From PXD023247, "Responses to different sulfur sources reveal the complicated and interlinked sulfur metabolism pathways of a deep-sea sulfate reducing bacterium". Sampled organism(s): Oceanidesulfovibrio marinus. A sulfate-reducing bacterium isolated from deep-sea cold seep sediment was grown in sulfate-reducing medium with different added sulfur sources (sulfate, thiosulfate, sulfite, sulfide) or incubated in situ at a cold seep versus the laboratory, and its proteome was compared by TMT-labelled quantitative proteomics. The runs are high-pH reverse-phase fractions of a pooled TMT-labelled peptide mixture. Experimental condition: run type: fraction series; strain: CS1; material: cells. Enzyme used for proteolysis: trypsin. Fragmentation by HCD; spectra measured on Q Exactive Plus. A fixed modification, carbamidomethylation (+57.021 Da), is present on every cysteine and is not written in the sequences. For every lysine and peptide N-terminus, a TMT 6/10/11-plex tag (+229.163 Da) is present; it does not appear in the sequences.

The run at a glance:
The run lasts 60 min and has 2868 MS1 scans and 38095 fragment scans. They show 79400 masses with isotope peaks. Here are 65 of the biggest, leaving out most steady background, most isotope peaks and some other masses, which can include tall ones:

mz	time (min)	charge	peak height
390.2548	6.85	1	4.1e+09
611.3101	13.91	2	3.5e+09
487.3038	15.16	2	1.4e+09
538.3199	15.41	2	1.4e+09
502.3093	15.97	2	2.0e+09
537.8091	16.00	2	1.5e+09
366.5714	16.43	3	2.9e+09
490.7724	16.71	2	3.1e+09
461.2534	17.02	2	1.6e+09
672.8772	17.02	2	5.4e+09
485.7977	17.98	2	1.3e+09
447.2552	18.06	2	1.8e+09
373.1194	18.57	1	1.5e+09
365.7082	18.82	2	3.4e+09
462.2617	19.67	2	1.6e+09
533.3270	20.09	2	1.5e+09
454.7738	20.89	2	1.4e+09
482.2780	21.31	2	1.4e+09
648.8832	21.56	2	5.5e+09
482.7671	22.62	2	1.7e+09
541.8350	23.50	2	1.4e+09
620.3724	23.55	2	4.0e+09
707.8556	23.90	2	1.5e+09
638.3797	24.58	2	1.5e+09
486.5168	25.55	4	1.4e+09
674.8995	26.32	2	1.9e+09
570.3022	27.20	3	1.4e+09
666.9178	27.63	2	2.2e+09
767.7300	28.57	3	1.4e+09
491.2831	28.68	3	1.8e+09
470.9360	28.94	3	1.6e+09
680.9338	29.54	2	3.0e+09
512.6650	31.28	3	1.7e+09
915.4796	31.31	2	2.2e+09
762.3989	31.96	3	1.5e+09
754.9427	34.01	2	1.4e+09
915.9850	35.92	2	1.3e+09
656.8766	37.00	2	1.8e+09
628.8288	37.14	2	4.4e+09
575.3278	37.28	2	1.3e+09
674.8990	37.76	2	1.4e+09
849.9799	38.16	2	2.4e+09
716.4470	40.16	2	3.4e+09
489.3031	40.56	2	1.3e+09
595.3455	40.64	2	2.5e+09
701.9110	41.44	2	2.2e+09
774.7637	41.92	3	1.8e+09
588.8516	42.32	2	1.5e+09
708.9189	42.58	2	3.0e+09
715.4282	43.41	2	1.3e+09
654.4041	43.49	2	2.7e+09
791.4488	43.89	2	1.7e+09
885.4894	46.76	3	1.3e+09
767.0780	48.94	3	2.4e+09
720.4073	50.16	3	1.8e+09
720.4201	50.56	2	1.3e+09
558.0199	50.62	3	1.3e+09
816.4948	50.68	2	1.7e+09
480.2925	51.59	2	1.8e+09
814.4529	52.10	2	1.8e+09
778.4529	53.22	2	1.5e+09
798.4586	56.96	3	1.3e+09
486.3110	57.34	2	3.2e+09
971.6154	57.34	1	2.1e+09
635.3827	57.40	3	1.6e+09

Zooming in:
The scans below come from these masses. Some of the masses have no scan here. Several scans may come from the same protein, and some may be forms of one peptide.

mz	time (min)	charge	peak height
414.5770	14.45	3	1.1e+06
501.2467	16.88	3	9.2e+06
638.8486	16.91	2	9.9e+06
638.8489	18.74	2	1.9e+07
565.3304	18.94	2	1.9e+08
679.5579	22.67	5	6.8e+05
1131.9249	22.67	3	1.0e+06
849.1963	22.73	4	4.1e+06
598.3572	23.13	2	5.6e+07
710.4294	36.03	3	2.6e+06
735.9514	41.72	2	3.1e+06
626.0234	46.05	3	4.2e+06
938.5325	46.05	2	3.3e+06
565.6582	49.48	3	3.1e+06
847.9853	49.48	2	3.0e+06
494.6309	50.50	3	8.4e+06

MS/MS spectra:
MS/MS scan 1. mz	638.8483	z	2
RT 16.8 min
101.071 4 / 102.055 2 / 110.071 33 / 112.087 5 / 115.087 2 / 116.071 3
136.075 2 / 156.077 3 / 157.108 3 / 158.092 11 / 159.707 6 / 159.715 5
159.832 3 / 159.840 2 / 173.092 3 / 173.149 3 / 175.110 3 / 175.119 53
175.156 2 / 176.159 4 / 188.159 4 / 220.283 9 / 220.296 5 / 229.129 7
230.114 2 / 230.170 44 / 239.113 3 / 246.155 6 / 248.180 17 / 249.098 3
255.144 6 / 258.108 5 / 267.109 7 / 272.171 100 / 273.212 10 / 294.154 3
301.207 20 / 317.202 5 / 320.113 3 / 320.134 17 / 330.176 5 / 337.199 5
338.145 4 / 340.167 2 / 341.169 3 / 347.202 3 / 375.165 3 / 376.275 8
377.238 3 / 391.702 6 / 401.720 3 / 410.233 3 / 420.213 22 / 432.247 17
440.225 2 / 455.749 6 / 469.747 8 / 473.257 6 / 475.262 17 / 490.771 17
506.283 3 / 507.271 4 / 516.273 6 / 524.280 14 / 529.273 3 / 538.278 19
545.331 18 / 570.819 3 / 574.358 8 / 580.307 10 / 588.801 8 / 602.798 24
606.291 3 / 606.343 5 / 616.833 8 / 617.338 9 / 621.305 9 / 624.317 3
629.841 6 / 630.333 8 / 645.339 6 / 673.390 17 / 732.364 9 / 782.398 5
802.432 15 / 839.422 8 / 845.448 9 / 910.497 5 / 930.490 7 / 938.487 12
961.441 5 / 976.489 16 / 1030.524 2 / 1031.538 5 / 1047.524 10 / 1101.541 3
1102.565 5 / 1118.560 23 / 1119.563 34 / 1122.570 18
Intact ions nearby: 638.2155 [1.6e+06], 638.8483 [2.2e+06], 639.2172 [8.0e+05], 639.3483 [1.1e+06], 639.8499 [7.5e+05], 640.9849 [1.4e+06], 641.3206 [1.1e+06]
Best hit: AMIQEQTAR
Confidence: 0.99
Close rivals: none close
Protein: SWIM-type domain-containing protein (E8L03_17880, A0ABX6NM20)
Ions assigned:
ion	m/z
Imm-Q	101.071
Imm-E	102.055
Imm-R-NH3	112.087
y1-H2O	157.108
y1-NH3	158.092
y1	175.119
y2-NH3	229.129
whole tag	230.170
y2	246.155
a1	273.212
b1	301.207
y3-NH3	330.176
y3	347.202
b2	432.247
y4	475.262
b3	545.331
precursor-H2O++	629.841
precursor-NH3++	630.333
b4	673.390
y6	732.364
b5	802.432
y7	845.448
b6	930.490
y8	976.489
b7	1031.538
b8	1102.565

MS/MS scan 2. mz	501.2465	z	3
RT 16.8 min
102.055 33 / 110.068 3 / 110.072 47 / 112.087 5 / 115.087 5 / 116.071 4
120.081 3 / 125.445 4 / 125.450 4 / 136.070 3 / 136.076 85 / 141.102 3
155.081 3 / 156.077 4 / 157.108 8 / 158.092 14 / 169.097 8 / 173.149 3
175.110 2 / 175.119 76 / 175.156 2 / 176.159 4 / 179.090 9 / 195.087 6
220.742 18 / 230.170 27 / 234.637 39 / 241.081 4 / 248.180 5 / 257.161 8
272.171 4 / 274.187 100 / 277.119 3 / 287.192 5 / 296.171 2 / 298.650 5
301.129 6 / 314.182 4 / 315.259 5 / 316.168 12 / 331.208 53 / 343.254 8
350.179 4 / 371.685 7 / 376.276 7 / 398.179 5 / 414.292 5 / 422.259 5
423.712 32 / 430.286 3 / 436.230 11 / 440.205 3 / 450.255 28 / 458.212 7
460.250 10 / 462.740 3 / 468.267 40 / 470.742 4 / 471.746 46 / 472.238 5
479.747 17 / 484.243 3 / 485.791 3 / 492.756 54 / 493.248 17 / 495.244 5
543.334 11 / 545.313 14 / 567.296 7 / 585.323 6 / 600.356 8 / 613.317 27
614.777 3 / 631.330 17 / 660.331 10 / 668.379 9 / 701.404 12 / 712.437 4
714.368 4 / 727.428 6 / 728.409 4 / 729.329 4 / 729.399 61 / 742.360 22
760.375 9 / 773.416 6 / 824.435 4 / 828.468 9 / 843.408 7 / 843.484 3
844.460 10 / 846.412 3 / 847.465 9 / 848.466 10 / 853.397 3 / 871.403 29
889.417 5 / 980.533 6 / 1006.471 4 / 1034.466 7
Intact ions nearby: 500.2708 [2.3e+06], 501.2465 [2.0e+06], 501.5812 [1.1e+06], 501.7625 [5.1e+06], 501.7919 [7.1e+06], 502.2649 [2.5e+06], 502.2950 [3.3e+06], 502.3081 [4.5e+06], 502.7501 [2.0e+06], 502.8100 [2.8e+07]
Best hit: GYYEEYHGVR
Confidence: 0.99
Close rivals: none close
Protein: ATP-dependent Clp protease ATP-binding subunit ClpA (clpA, A0A6P1ZJ79)
Ions assigned:
ion	m/z
Imm-E	102.055
Imm-H	110.072
Imm-R-NH3	112.087
Imm-Y	136.076
y1-H2O	157.108
y1-NH3	158.092
y1	175.119
HG internal	195.087
whole tag	230.170
y4++	234.637
y2-NH3	257.161
y2	274.187
b1	287.192
YH internal	301.129
y3-NH3	314.182
y5++	316.168
y3	331.208
y6-H2O++	371.685
a2	422.259
b2	450.255
y4	468.267
precursor-H2O+++	495.244
a3	585.323
b3	613.317
b8++	614.777
y5	631.330
a4	714.368
b4	742.360
y6	760.375
a5	843.408
b5-H2O	853.397
b5	871.403
y7	889.417
a6	1006.471
b6	1034.466
Likely interfering peptide: LAEGEVR/2 at m/z 501.79, with b2 414.292, y4 460.250, b3 543.334, b4 600.356, y6 660.331, b5 729.399, b6 828.468

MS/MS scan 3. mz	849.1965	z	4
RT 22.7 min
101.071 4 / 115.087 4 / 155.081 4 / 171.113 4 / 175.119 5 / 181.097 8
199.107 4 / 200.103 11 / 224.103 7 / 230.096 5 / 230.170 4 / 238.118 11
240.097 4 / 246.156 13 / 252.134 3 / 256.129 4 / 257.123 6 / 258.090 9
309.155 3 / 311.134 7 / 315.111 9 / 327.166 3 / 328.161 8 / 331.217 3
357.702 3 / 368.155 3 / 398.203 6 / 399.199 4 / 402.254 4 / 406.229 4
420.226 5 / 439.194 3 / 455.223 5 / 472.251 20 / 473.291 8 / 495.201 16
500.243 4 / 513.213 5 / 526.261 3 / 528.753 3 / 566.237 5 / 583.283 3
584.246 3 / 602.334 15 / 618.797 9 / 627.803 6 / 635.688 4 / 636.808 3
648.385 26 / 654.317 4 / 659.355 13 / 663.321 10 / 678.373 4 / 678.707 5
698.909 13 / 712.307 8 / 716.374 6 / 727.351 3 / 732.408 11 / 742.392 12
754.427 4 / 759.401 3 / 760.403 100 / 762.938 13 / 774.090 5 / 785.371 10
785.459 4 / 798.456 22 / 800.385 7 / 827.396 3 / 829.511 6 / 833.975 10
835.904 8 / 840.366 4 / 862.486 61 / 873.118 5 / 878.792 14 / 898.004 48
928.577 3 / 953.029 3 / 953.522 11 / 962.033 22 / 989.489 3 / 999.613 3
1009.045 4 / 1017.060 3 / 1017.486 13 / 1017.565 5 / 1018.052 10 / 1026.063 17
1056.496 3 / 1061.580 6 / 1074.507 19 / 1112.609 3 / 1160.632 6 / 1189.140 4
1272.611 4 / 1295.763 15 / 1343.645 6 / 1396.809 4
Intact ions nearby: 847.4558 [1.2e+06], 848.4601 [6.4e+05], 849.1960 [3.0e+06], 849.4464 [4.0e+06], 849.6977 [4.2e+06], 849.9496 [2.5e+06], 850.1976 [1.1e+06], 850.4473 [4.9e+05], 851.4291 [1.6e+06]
Best hit: TAAEGTPCGPTAQQAGAAQTPQAAVKPEAR
Confidence: 0.99
Close rivals: none close
Protein: SWIM-type domain-containing protein (E8L03_17880, A0ABX6NM20)
Ions assigned:
ion	m/z
Imm-Q	101.071
GP internal	155.081
AV internal	171.113
y1	175.119
TP-H2O internal	181.097
TP internal	199.107
AQ internal	200.103
PC-CO internal	230.096
whole tag	230.170
GTP-H2O internal	238.118
y2	246.156
GTP internal	256.129
QQ internal	257.123
PC internal	258.090
QTP-H2O internal	309.155
PCG internal	315.111
QTP internal	327.166
AQQ internal	328.161
b1	331.217
PTAQ internal	398.203
AQQA internal	399.199
b2	402.254
y4-NH3	455.223
y4	472.251
b3	473.291
PCGPT internal	513.213
PTAQQ internal	526.261
PCGPTA internal	584.246
b4	602.334
y10++	648.385
b5	659.355
y11++	698.909
a6	732.408
b6-H2O	742.392
y12-NH3++	754.427
b6	760.403
y12++	762.938
y21+++	774.090
y13++	798.456
y5	829.511
y14++	833.975
y15++	862.486
y24+++	878.792
y16++	898.004
y6	928.577
y17-H2O++	953.029
y17-NH3++	953.522
y17++	962.033
a8	989.489
y7	999.613
y18-H2O++	1017.060
b8	1017.486
y18-H2O++ isotope	1017.565
y18++	1026.063
b9-H2O	1056.496
y19++	1061.580
b9	1074.507
y21++	1160.632
y22++	1189.140
b11	1272.611
y10	1295.763
b12	1343.645
y11	1396.809

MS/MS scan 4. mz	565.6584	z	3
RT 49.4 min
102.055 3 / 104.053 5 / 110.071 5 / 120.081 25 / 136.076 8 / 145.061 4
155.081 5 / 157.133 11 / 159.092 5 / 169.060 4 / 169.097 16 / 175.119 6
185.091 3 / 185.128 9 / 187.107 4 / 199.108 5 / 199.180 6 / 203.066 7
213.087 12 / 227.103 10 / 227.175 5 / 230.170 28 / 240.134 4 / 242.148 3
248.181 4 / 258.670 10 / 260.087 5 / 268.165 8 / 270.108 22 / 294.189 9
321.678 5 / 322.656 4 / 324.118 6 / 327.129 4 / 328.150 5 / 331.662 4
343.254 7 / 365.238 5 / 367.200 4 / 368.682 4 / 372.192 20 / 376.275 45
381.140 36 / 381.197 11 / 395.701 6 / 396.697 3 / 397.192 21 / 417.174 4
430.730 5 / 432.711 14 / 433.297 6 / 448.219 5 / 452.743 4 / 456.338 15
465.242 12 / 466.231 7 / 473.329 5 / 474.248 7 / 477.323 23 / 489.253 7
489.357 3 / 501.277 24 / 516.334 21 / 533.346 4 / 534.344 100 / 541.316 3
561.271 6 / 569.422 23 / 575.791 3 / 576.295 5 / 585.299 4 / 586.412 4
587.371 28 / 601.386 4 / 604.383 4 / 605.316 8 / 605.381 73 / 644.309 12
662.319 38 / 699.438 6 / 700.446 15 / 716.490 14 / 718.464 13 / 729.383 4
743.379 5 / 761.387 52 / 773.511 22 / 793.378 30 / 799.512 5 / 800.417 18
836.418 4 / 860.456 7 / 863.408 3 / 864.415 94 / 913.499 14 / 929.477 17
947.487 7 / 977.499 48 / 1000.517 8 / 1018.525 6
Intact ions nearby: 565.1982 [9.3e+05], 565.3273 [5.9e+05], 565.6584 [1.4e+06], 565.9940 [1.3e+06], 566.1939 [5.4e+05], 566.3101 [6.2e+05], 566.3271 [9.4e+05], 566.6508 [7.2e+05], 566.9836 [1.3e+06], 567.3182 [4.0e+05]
Best hit: M(ox)LDMGALLAGTK
Confidence: 0.95
Close rivals: none close
Protein: ATP-dependent Clp protease ATP-binding subunit ClpA (clpA, A0A6P1ZJ79)
Ions assigned:
ion	m/z
Imm-M	104.053
whole tag	230.170
GAL internal	242.148
y3-H2O++	258.670
y4-H2O++	294.189
y1	376.275
y2	477.323
y3-H2O	516.334
y3	534.344
b3-CH4SO	541.316
y4-H2O	587.371
b3	605.316
y4	605.381
y5	718.464
b5-CH4SO	729.383
b5	793.378
b6-CH4SO	800.417
a6	836.418
b6	864.415
b7-CH4SO	913.499
b7	977.499

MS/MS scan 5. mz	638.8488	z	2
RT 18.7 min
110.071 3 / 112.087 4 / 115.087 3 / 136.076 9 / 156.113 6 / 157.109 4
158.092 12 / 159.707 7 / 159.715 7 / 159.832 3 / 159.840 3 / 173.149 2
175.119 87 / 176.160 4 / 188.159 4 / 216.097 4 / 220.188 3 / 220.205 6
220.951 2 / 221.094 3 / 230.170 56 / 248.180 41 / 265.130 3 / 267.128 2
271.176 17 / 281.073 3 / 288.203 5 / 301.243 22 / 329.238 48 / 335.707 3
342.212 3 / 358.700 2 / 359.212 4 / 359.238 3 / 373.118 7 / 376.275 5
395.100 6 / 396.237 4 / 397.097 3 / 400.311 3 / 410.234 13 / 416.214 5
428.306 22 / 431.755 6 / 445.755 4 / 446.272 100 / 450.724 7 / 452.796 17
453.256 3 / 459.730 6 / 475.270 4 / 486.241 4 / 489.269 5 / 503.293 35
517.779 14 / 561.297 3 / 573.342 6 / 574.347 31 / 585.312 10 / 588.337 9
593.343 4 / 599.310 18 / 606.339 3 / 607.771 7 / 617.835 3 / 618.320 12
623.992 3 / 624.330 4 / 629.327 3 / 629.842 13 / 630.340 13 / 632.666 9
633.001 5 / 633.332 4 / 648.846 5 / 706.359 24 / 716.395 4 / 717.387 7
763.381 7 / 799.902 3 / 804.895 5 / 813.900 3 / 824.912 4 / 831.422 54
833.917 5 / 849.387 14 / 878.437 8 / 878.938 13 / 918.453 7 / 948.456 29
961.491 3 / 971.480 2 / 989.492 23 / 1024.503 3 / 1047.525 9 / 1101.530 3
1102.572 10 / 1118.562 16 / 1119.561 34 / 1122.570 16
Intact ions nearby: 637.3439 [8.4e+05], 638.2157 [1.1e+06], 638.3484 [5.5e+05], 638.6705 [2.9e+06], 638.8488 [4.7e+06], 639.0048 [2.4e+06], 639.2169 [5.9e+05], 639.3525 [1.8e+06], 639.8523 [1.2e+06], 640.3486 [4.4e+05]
Best hit: VVCQDSAIR
Confidence: 0.99
Close rivals: none close
Protein: SDR family oxidoreductase (E8L03_13655, A0ABX6NGZ9)
Ions assigned:
ion	m/z
Imm-R-NH3	112.087
y1-H2O	157.109
y1-NH3	158.092
y1	175.119
whole tag	230.170
y2-NH3	271.176
y2	288.203
a1	301.243
b1	329.238
y3-NH3	342.212
y3	359.238
a2	400.311
b2	428.306
y4	446.272
y5	561.297
b3	588.337
precursor-H2O++	629.842
precursor-NH3++	630.340
b4	716.395
b5	831.422
y7	849.387
b6	918.453
y8	948.456
a7	961.491
b7-H2O	971.480
b7	989.492
b8	1102.572

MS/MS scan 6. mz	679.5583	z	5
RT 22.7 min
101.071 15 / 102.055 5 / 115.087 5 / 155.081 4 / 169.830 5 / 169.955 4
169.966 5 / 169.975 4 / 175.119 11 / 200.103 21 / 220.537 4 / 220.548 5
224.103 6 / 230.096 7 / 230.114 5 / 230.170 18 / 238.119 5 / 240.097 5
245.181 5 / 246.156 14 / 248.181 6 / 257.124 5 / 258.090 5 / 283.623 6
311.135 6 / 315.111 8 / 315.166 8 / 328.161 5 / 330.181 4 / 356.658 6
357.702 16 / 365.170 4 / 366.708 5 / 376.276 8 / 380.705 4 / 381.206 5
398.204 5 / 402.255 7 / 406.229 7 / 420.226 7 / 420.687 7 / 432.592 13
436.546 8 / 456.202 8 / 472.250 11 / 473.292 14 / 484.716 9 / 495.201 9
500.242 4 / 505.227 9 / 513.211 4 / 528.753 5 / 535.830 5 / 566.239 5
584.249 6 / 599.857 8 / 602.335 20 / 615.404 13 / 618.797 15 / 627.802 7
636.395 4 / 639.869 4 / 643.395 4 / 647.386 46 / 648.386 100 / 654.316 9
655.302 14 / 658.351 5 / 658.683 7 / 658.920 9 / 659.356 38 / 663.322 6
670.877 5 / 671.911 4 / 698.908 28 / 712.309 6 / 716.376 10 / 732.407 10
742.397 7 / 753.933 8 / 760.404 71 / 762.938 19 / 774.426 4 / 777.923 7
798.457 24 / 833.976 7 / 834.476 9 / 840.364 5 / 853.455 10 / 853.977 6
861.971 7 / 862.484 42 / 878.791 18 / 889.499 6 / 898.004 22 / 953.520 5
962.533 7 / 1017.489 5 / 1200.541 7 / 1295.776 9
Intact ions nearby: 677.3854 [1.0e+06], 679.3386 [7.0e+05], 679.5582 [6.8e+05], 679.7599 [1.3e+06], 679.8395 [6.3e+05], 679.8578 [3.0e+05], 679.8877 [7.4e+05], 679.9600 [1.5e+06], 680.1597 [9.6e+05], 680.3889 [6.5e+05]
The same neutral mass as scan 3, at another charge and at about the same time. Recurring here: scan 3's y10++, y11++, y12++, y13++, y14++, y15++, y16++ and y24+++.
Best hit: TAAEGTPCGPTAQQAGAAQTPQAAVKPEAR
Confidence: 0.99
Close rivals: none close
Protein: SWIM-type domain-containing protein (E8L03_17880, A0ABX6NM20)
Ions assigned:
ion	m/z
Imm-Q	101.071
Imm-E	102.055
GP internal	155.081
y1	175.119
AQ internal	200.103
PC-CO internal	230.096
QT internal	230.114
whole tag	230.170
y2	246.156
QQ internal	257.124
PC internal	258.090
PCG internal	315.111
AQQ internal	328.161
PTAQ internal	398.204
b2	402.255
y10+++	432.592
y4	472.250
b3	473.292
PCGPT internal	513.211
y8++	535.830
PCGPTA internal	584.249
y9++	599.857
b4	602.335
y10-NH3++	639.869
y10++	648.386
b5	659.356
y11++	698.908
a6	732.407
b6-H2O	742.397
y12-H2O++	753.933
b6	760.404
y12++	762.938
y13++	798.457
y14++	833.976
y14++ isotope	834.476
y15-NH3++	853.977
y15++	862.484
y24+++	878.791
y16-NH3++	889.499
y16++	898.004
y17-NH3++	953.520
b8	1017.489

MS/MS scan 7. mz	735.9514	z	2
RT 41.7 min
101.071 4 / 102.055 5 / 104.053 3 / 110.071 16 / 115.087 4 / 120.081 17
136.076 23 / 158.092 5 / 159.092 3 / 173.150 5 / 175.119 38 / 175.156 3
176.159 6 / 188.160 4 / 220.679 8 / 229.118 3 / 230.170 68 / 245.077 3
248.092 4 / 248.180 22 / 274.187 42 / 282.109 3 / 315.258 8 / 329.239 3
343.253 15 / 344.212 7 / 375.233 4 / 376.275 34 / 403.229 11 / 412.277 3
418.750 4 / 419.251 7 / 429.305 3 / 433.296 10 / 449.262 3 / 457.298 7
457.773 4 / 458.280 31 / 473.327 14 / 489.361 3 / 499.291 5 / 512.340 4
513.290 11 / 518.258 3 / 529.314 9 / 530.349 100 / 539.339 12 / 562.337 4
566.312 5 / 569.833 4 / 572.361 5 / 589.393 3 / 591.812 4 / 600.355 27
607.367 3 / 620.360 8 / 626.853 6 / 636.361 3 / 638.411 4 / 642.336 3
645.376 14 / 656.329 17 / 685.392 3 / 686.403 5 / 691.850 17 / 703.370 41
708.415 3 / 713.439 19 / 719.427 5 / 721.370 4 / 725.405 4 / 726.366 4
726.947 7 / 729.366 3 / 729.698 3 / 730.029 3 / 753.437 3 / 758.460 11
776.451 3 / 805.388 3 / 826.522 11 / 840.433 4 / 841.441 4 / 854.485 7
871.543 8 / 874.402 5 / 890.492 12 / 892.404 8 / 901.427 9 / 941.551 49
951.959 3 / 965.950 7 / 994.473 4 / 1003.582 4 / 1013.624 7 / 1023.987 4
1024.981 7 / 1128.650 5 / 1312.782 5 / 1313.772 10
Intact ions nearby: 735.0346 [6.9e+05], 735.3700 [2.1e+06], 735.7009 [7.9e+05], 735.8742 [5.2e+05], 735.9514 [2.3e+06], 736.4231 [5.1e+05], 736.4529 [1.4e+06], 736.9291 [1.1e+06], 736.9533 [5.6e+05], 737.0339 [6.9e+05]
Best hit: LDAAIIDGPK
Confidence: 0.99
Close rivals: none close
Protein: SDR family oxidoreductase (E8L03_13655, A0ABX6NGZ9)
Ions assigned:
ion	m/z
whole tag	230.170
a1	315.258
b1	343.253
y1	376.275
b2	458.280
y2	473.327
y3-H2O	512.340
b3	529.314
y3	530.349
a4	572.361
b4	600.355
y4	645.376
b5	713.439
precursor-H2O++	726.947
y5	758.460
b6	826.522
y6	871.543
b7	941.551
y8	1013.624
y9	1128.650

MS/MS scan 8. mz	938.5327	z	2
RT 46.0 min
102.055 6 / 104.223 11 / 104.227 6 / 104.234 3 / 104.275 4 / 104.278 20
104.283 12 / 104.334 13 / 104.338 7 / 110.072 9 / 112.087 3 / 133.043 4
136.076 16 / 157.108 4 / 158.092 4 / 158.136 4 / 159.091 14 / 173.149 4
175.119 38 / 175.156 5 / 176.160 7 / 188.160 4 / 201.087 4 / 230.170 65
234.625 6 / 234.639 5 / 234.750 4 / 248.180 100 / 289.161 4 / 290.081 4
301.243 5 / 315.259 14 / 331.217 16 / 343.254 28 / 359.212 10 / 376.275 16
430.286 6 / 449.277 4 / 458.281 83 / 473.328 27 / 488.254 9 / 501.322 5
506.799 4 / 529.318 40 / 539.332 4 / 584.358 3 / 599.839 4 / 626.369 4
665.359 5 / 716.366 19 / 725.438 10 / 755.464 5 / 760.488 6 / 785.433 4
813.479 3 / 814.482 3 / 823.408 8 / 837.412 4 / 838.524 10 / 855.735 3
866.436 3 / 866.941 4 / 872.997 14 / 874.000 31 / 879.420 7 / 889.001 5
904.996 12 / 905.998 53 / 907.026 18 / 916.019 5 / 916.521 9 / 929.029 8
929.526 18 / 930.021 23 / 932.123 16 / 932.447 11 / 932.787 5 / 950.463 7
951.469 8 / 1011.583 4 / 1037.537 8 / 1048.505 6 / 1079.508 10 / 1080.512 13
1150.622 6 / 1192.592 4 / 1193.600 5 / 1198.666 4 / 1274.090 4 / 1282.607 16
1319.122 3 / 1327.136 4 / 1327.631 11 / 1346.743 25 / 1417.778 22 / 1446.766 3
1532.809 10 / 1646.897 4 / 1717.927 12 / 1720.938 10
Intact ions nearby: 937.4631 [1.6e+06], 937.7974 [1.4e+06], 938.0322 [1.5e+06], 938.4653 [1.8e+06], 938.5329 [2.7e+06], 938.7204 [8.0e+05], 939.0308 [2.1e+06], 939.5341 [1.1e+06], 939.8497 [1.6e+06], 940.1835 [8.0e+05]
Best hit: LDAPVLVTGATGYVGGR at M+1
Confidence: 0.99
Close rivals: none close
Protein: SDR family oxidoreductase (E8L03_13655, A0ABX6NGZ9)
Ions assigned:
ion	m/z
Imm-R-NH3	112.087
Imm-Y	136.076
y1-H2O	157.108
y1-NH3	158.092
y1	175.119
whole tag	230.170
y3	289.161
a1	315.259
b1	343.254
a2	430.286
b2	458.281
a3	501.322
b3	529.318
b4	626.369
y14-NH3++	665.359
b5	725.438
b6	838.524
precursor-H2O++	929.029
precursor-H2O++ isotope	929.526
precursor-H2O++ 2nd isotope	930.021
y11	1037.537
y12	1150.622
y14	1346.743
y15	1417.778
y16	1532.809

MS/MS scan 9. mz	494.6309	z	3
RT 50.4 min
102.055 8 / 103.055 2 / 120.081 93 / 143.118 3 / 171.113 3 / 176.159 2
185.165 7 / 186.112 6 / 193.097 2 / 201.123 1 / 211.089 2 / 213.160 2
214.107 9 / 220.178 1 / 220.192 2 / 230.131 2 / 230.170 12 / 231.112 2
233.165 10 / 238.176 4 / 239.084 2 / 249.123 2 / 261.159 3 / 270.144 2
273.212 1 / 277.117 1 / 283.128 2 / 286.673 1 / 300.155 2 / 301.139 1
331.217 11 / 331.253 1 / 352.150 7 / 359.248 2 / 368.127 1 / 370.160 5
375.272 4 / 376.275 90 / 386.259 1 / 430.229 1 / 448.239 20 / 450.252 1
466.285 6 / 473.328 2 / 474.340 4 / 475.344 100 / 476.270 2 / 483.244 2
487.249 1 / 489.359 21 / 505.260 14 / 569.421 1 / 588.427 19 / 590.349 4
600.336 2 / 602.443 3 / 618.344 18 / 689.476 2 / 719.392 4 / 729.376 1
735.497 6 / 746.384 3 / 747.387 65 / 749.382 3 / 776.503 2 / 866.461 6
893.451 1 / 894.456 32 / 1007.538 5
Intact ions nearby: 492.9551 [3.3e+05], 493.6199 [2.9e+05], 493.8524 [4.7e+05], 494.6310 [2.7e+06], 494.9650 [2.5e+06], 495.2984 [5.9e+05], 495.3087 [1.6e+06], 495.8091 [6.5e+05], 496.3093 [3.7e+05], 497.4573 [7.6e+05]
Best hit: unknown

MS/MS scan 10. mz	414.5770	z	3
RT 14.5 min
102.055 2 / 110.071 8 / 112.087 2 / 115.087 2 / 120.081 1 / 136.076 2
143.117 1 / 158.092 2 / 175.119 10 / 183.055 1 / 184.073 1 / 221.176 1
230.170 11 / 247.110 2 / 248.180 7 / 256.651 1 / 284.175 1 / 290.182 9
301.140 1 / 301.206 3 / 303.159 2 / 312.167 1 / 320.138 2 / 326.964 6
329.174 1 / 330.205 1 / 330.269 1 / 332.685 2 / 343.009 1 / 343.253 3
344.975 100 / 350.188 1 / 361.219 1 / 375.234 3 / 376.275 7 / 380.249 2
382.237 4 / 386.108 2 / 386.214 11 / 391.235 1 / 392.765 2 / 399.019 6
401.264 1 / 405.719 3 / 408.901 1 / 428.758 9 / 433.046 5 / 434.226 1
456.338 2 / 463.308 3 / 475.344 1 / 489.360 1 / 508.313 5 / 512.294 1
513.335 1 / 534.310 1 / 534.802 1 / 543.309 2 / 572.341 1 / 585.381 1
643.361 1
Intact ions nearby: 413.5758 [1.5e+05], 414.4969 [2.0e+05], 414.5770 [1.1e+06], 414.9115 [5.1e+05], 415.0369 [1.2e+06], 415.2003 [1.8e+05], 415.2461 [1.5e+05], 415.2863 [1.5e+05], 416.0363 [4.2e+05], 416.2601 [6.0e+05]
Best hit: LIERDPNR
Confidence: 0.98
Close rivals: none close
Protein: SWIM-type domain-containing protein (E8L03_17880, A0ABX6NM20)
Ions assigned:
ion	m/z
Imm-E	102.055
Imm-R-NH3	112.087
y1-NH3	158.092
y1	175.119
whole tag	230.170
y5++	329.174
b1	343.253
y3	386.214
precursor-NH3+++	408.901
b5++	428.758
b2	456.338
b7++	534.310
b3	585.381

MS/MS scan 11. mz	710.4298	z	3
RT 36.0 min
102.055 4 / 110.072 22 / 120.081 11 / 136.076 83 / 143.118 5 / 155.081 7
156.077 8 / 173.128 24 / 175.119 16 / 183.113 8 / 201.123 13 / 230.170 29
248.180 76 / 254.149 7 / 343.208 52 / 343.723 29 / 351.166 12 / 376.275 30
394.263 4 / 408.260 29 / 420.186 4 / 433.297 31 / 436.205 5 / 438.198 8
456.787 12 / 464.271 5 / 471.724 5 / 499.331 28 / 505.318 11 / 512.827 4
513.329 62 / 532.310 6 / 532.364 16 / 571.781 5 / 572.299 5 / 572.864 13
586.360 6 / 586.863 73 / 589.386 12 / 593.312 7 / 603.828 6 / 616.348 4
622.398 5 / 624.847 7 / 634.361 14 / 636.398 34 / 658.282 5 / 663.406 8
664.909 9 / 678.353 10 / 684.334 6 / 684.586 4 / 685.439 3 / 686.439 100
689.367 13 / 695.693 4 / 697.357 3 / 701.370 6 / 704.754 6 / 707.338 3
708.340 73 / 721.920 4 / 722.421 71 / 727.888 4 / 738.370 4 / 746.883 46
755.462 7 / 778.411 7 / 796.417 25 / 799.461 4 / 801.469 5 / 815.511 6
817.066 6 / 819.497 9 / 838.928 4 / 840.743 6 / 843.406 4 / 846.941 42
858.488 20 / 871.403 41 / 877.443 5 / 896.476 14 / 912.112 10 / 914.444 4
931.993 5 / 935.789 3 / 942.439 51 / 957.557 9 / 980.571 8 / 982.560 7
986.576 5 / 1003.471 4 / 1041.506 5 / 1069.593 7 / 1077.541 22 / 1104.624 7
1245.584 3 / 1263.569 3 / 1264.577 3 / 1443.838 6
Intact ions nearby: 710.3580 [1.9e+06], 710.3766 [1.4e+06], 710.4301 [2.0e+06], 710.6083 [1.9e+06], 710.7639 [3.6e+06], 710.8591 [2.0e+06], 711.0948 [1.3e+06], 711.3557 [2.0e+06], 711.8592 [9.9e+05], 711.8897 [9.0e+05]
Best hit: KNNPLFVGDPGVGK
Confidence: 0.99
Close rivals: none close
Protein: ATP-dependent Clp protease ATP-binding subunit ClpA (clpA, A0A6P1ZJ79)
Ions assigned:
ion	m/z
Imm-F	120.081
whole tag	230.170
PGV internal	254.149
y5++	343.723
y1	376.275
b3++	408.260
y2	433.297
b4++	456.787
b5++	513.329
y3	532.364
b6++	586.863
y4	589.386
b7++	636.398
b8++	664.909
y5	686.439
precursor-NH3+++	704.754
b9++	722.421
b11++	799.461
y6	801.469
b3	815.511
y7	858.488
y8	957.557
y9	1104.624
b9	1443.838

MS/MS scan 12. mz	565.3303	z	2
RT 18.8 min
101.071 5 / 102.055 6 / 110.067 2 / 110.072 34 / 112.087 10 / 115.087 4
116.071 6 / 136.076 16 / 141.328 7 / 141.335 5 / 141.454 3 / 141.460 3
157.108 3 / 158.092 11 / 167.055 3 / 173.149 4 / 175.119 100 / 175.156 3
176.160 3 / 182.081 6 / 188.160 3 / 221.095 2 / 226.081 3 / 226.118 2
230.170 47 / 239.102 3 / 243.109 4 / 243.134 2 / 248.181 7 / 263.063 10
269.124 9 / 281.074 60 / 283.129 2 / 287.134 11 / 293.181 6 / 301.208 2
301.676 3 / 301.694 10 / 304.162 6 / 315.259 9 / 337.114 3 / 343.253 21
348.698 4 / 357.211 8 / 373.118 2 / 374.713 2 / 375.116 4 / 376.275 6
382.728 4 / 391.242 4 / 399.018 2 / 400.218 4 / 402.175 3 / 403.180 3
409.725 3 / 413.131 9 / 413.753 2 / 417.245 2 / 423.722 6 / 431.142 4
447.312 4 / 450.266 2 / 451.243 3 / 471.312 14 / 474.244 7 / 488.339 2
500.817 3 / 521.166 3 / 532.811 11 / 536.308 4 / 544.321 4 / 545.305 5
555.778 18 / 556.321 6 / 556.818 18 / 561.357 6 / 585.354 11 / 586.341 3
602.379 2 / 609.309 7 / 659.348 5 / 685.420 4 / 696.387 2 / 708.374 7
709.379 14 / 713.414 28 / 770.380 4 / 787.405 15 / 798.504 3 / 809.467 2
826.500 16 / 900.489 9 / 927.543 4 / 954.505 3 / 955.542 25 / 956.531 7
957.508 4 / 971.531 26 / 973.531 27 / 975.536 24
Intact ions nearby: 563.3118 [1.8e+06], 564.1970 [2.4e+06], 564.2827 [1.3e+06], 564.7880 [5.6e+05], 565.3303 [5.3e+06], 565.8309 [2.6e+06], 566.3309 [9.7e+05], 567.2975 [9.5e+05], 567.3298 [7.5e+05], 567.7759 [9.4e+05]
Best hit: LQNQLER
Confidence: 0.99
Close rivals: none close
Protein: ATP-dependent Clp protease ATP-binding subunit ClpA (clpA, A0A6P1ZJ79)
Ions assigned:
ion	m/z
Imm-Q	101.071
Imm-E	102.055
Imm-R-NH3	112.087
y1-H2O	157.108
y1-NH3	158.092
y1	175.119
whole tag	230.170
y2-NH3	287.134
y2	304.162
a1	315.259
b1	343.253
y3-NH3	400.218
y3	417.245
b2	471.312
y4	545.305
precursor-H2O++	556.321
precursor-NH3++	556.818
b3	585.354
y5	659.348
a4	685.420
b4-NH3	696.387
b4	713.414
y6-NH3	770.380
y6	787.405
a5	798.504
b5-NH3	809.467
b5	826.500
a6	927.543
b6	955.542

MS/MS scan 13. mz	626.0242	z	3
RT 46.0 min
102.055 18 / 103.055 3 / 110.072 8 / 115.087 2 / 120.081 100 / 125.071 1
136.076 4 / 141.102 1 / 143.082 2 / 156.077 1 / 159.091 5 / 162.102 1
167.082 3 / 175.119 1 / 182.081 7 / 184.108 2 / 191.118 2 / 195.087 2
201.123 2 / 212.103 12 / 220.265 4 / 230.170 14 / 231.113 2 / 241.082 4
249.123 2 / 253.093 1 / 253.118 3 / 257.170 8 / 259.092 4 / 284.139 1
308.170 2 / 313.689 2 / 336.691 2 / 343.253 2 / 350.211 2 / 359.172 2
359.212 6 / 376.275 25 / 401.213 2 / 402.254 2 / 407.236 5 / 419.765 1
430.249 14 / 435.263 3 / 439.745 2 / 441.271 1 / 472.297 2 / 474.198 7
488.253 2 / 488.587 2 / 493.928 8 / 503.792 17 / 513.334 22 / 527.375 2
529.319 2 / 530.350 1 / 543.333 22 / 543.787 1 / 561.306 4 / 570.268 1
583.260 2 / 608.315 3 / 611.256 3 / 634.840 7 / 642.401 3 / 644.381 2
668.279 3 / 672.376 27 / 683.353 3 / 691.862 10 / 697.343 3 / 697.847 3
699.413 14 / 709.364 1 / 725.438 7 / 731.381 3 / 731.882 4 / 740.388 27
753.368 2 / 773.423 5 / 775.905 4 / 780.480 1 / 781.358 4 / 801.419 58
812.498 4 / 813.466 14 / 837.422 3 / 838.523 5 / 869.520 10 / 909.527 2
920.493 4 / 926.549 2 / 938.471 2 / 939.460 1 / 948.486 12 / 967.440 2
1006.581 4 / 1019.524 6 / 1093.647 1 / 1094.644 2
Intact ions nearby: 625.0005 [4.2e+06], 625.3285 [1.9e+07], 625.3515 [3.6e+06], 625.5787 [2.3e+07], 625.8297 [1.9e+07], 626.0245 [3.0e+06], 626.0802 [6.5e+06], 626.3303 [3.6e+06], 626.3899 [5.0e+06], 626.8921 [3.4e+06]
Best hit: LDAPVLVTGATGYVGGR at M+1
Confidence: 0.90
Close rivals: none close
Protein: SDR family oxidoreductase (E8L03_13655, A0ABX6NGZ9)
Ions assigned:
ion	m/z
Imm-Y	136.076
y1	175.119
whole tag	230.170
b1	343.253
b3	529.319
y6	608.315
y7	709.364
b5	725.438
y9	837.422
b6	838.523
y10	938.471
y11-H2O	1019.524

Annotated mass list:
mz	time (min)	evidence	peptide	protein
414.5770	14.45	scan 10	LIERDPNR	SWIM-type domain-containing protein (A0ABX6NM20)
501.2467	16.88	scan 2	GYYEEYHGVR	clpA
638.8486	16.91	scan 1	AMIQEQTAR	SWIM-type domain-containing protein (A0ABX6NM20)
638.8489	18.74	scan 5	VVCQDSAIR	SDR family oxidoreductase (A0ABX6NGZ9)
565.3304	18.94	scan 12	LQNQLER	clpA
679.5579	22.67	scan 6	TAAEGTPCGPTAQQAGAAQTPQAAVKPEAR	SWIM-type domain-containing protein (A0ABX6NM20)
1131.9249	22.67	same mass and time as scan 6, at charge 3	TAAEGTPCGPTAQQAGAAQTPQAAVKPEAR	SWIM-type domain-containing protein (A0ABX6NM20)
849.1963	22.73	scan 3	TAAEGTPCGPTAQQAGAAQTPQAAVKPEAR	SWIM-type domain-containing protein (A0ABX6NM20)
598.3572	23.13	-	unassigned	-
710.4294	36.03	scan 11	KNNPLFVGDPGVGK	clpA
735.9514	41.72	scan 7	LDAAIIDGPK	SDR family oxidoreductase (A0ABX6NGZ9)
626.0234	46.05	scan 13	LDAPVLVTGATGYVGGR at M+1	SDR family oxidoreductase (A0ABX6NGZ9)
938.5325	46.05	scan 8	LDAPVLVTGATGYVGGR at M+1	SDR family oxidoreductase (A0ABX6NGZ9)
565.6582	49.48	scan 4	M(ox)LDMGALLAGTK	clpA
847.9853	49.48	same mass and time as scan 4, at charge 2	M(ox)LDMGALLAGTK	clpA
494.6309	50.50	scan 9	unassigned	-

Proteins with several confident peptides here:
- Scans 1, 3, 6 and 10: 3 peptides of SWIM-type domain-containing protein (E8L03_17880, A0ABX6NM20). These scans cover residues 167-205 and 398-405 of its 469 residues.
- Scans 2, 4, 11 and 12: 4 peptides of ATP-dependent Clp protease ATP-binding subunit ClpA (clpA, A0A6P1ZJ79). These scans cover residues 54-60, 208-221, 248-259 and 364-373 of its 778 residues.
- Scans 5, 7, 8 and 13: 3 peptides of SDR family oxidoreductase (E8L03_13655, A0ABX6NGZ9). These scans cover residues 17-33, 290-298 and 500-509 of its 523 residues.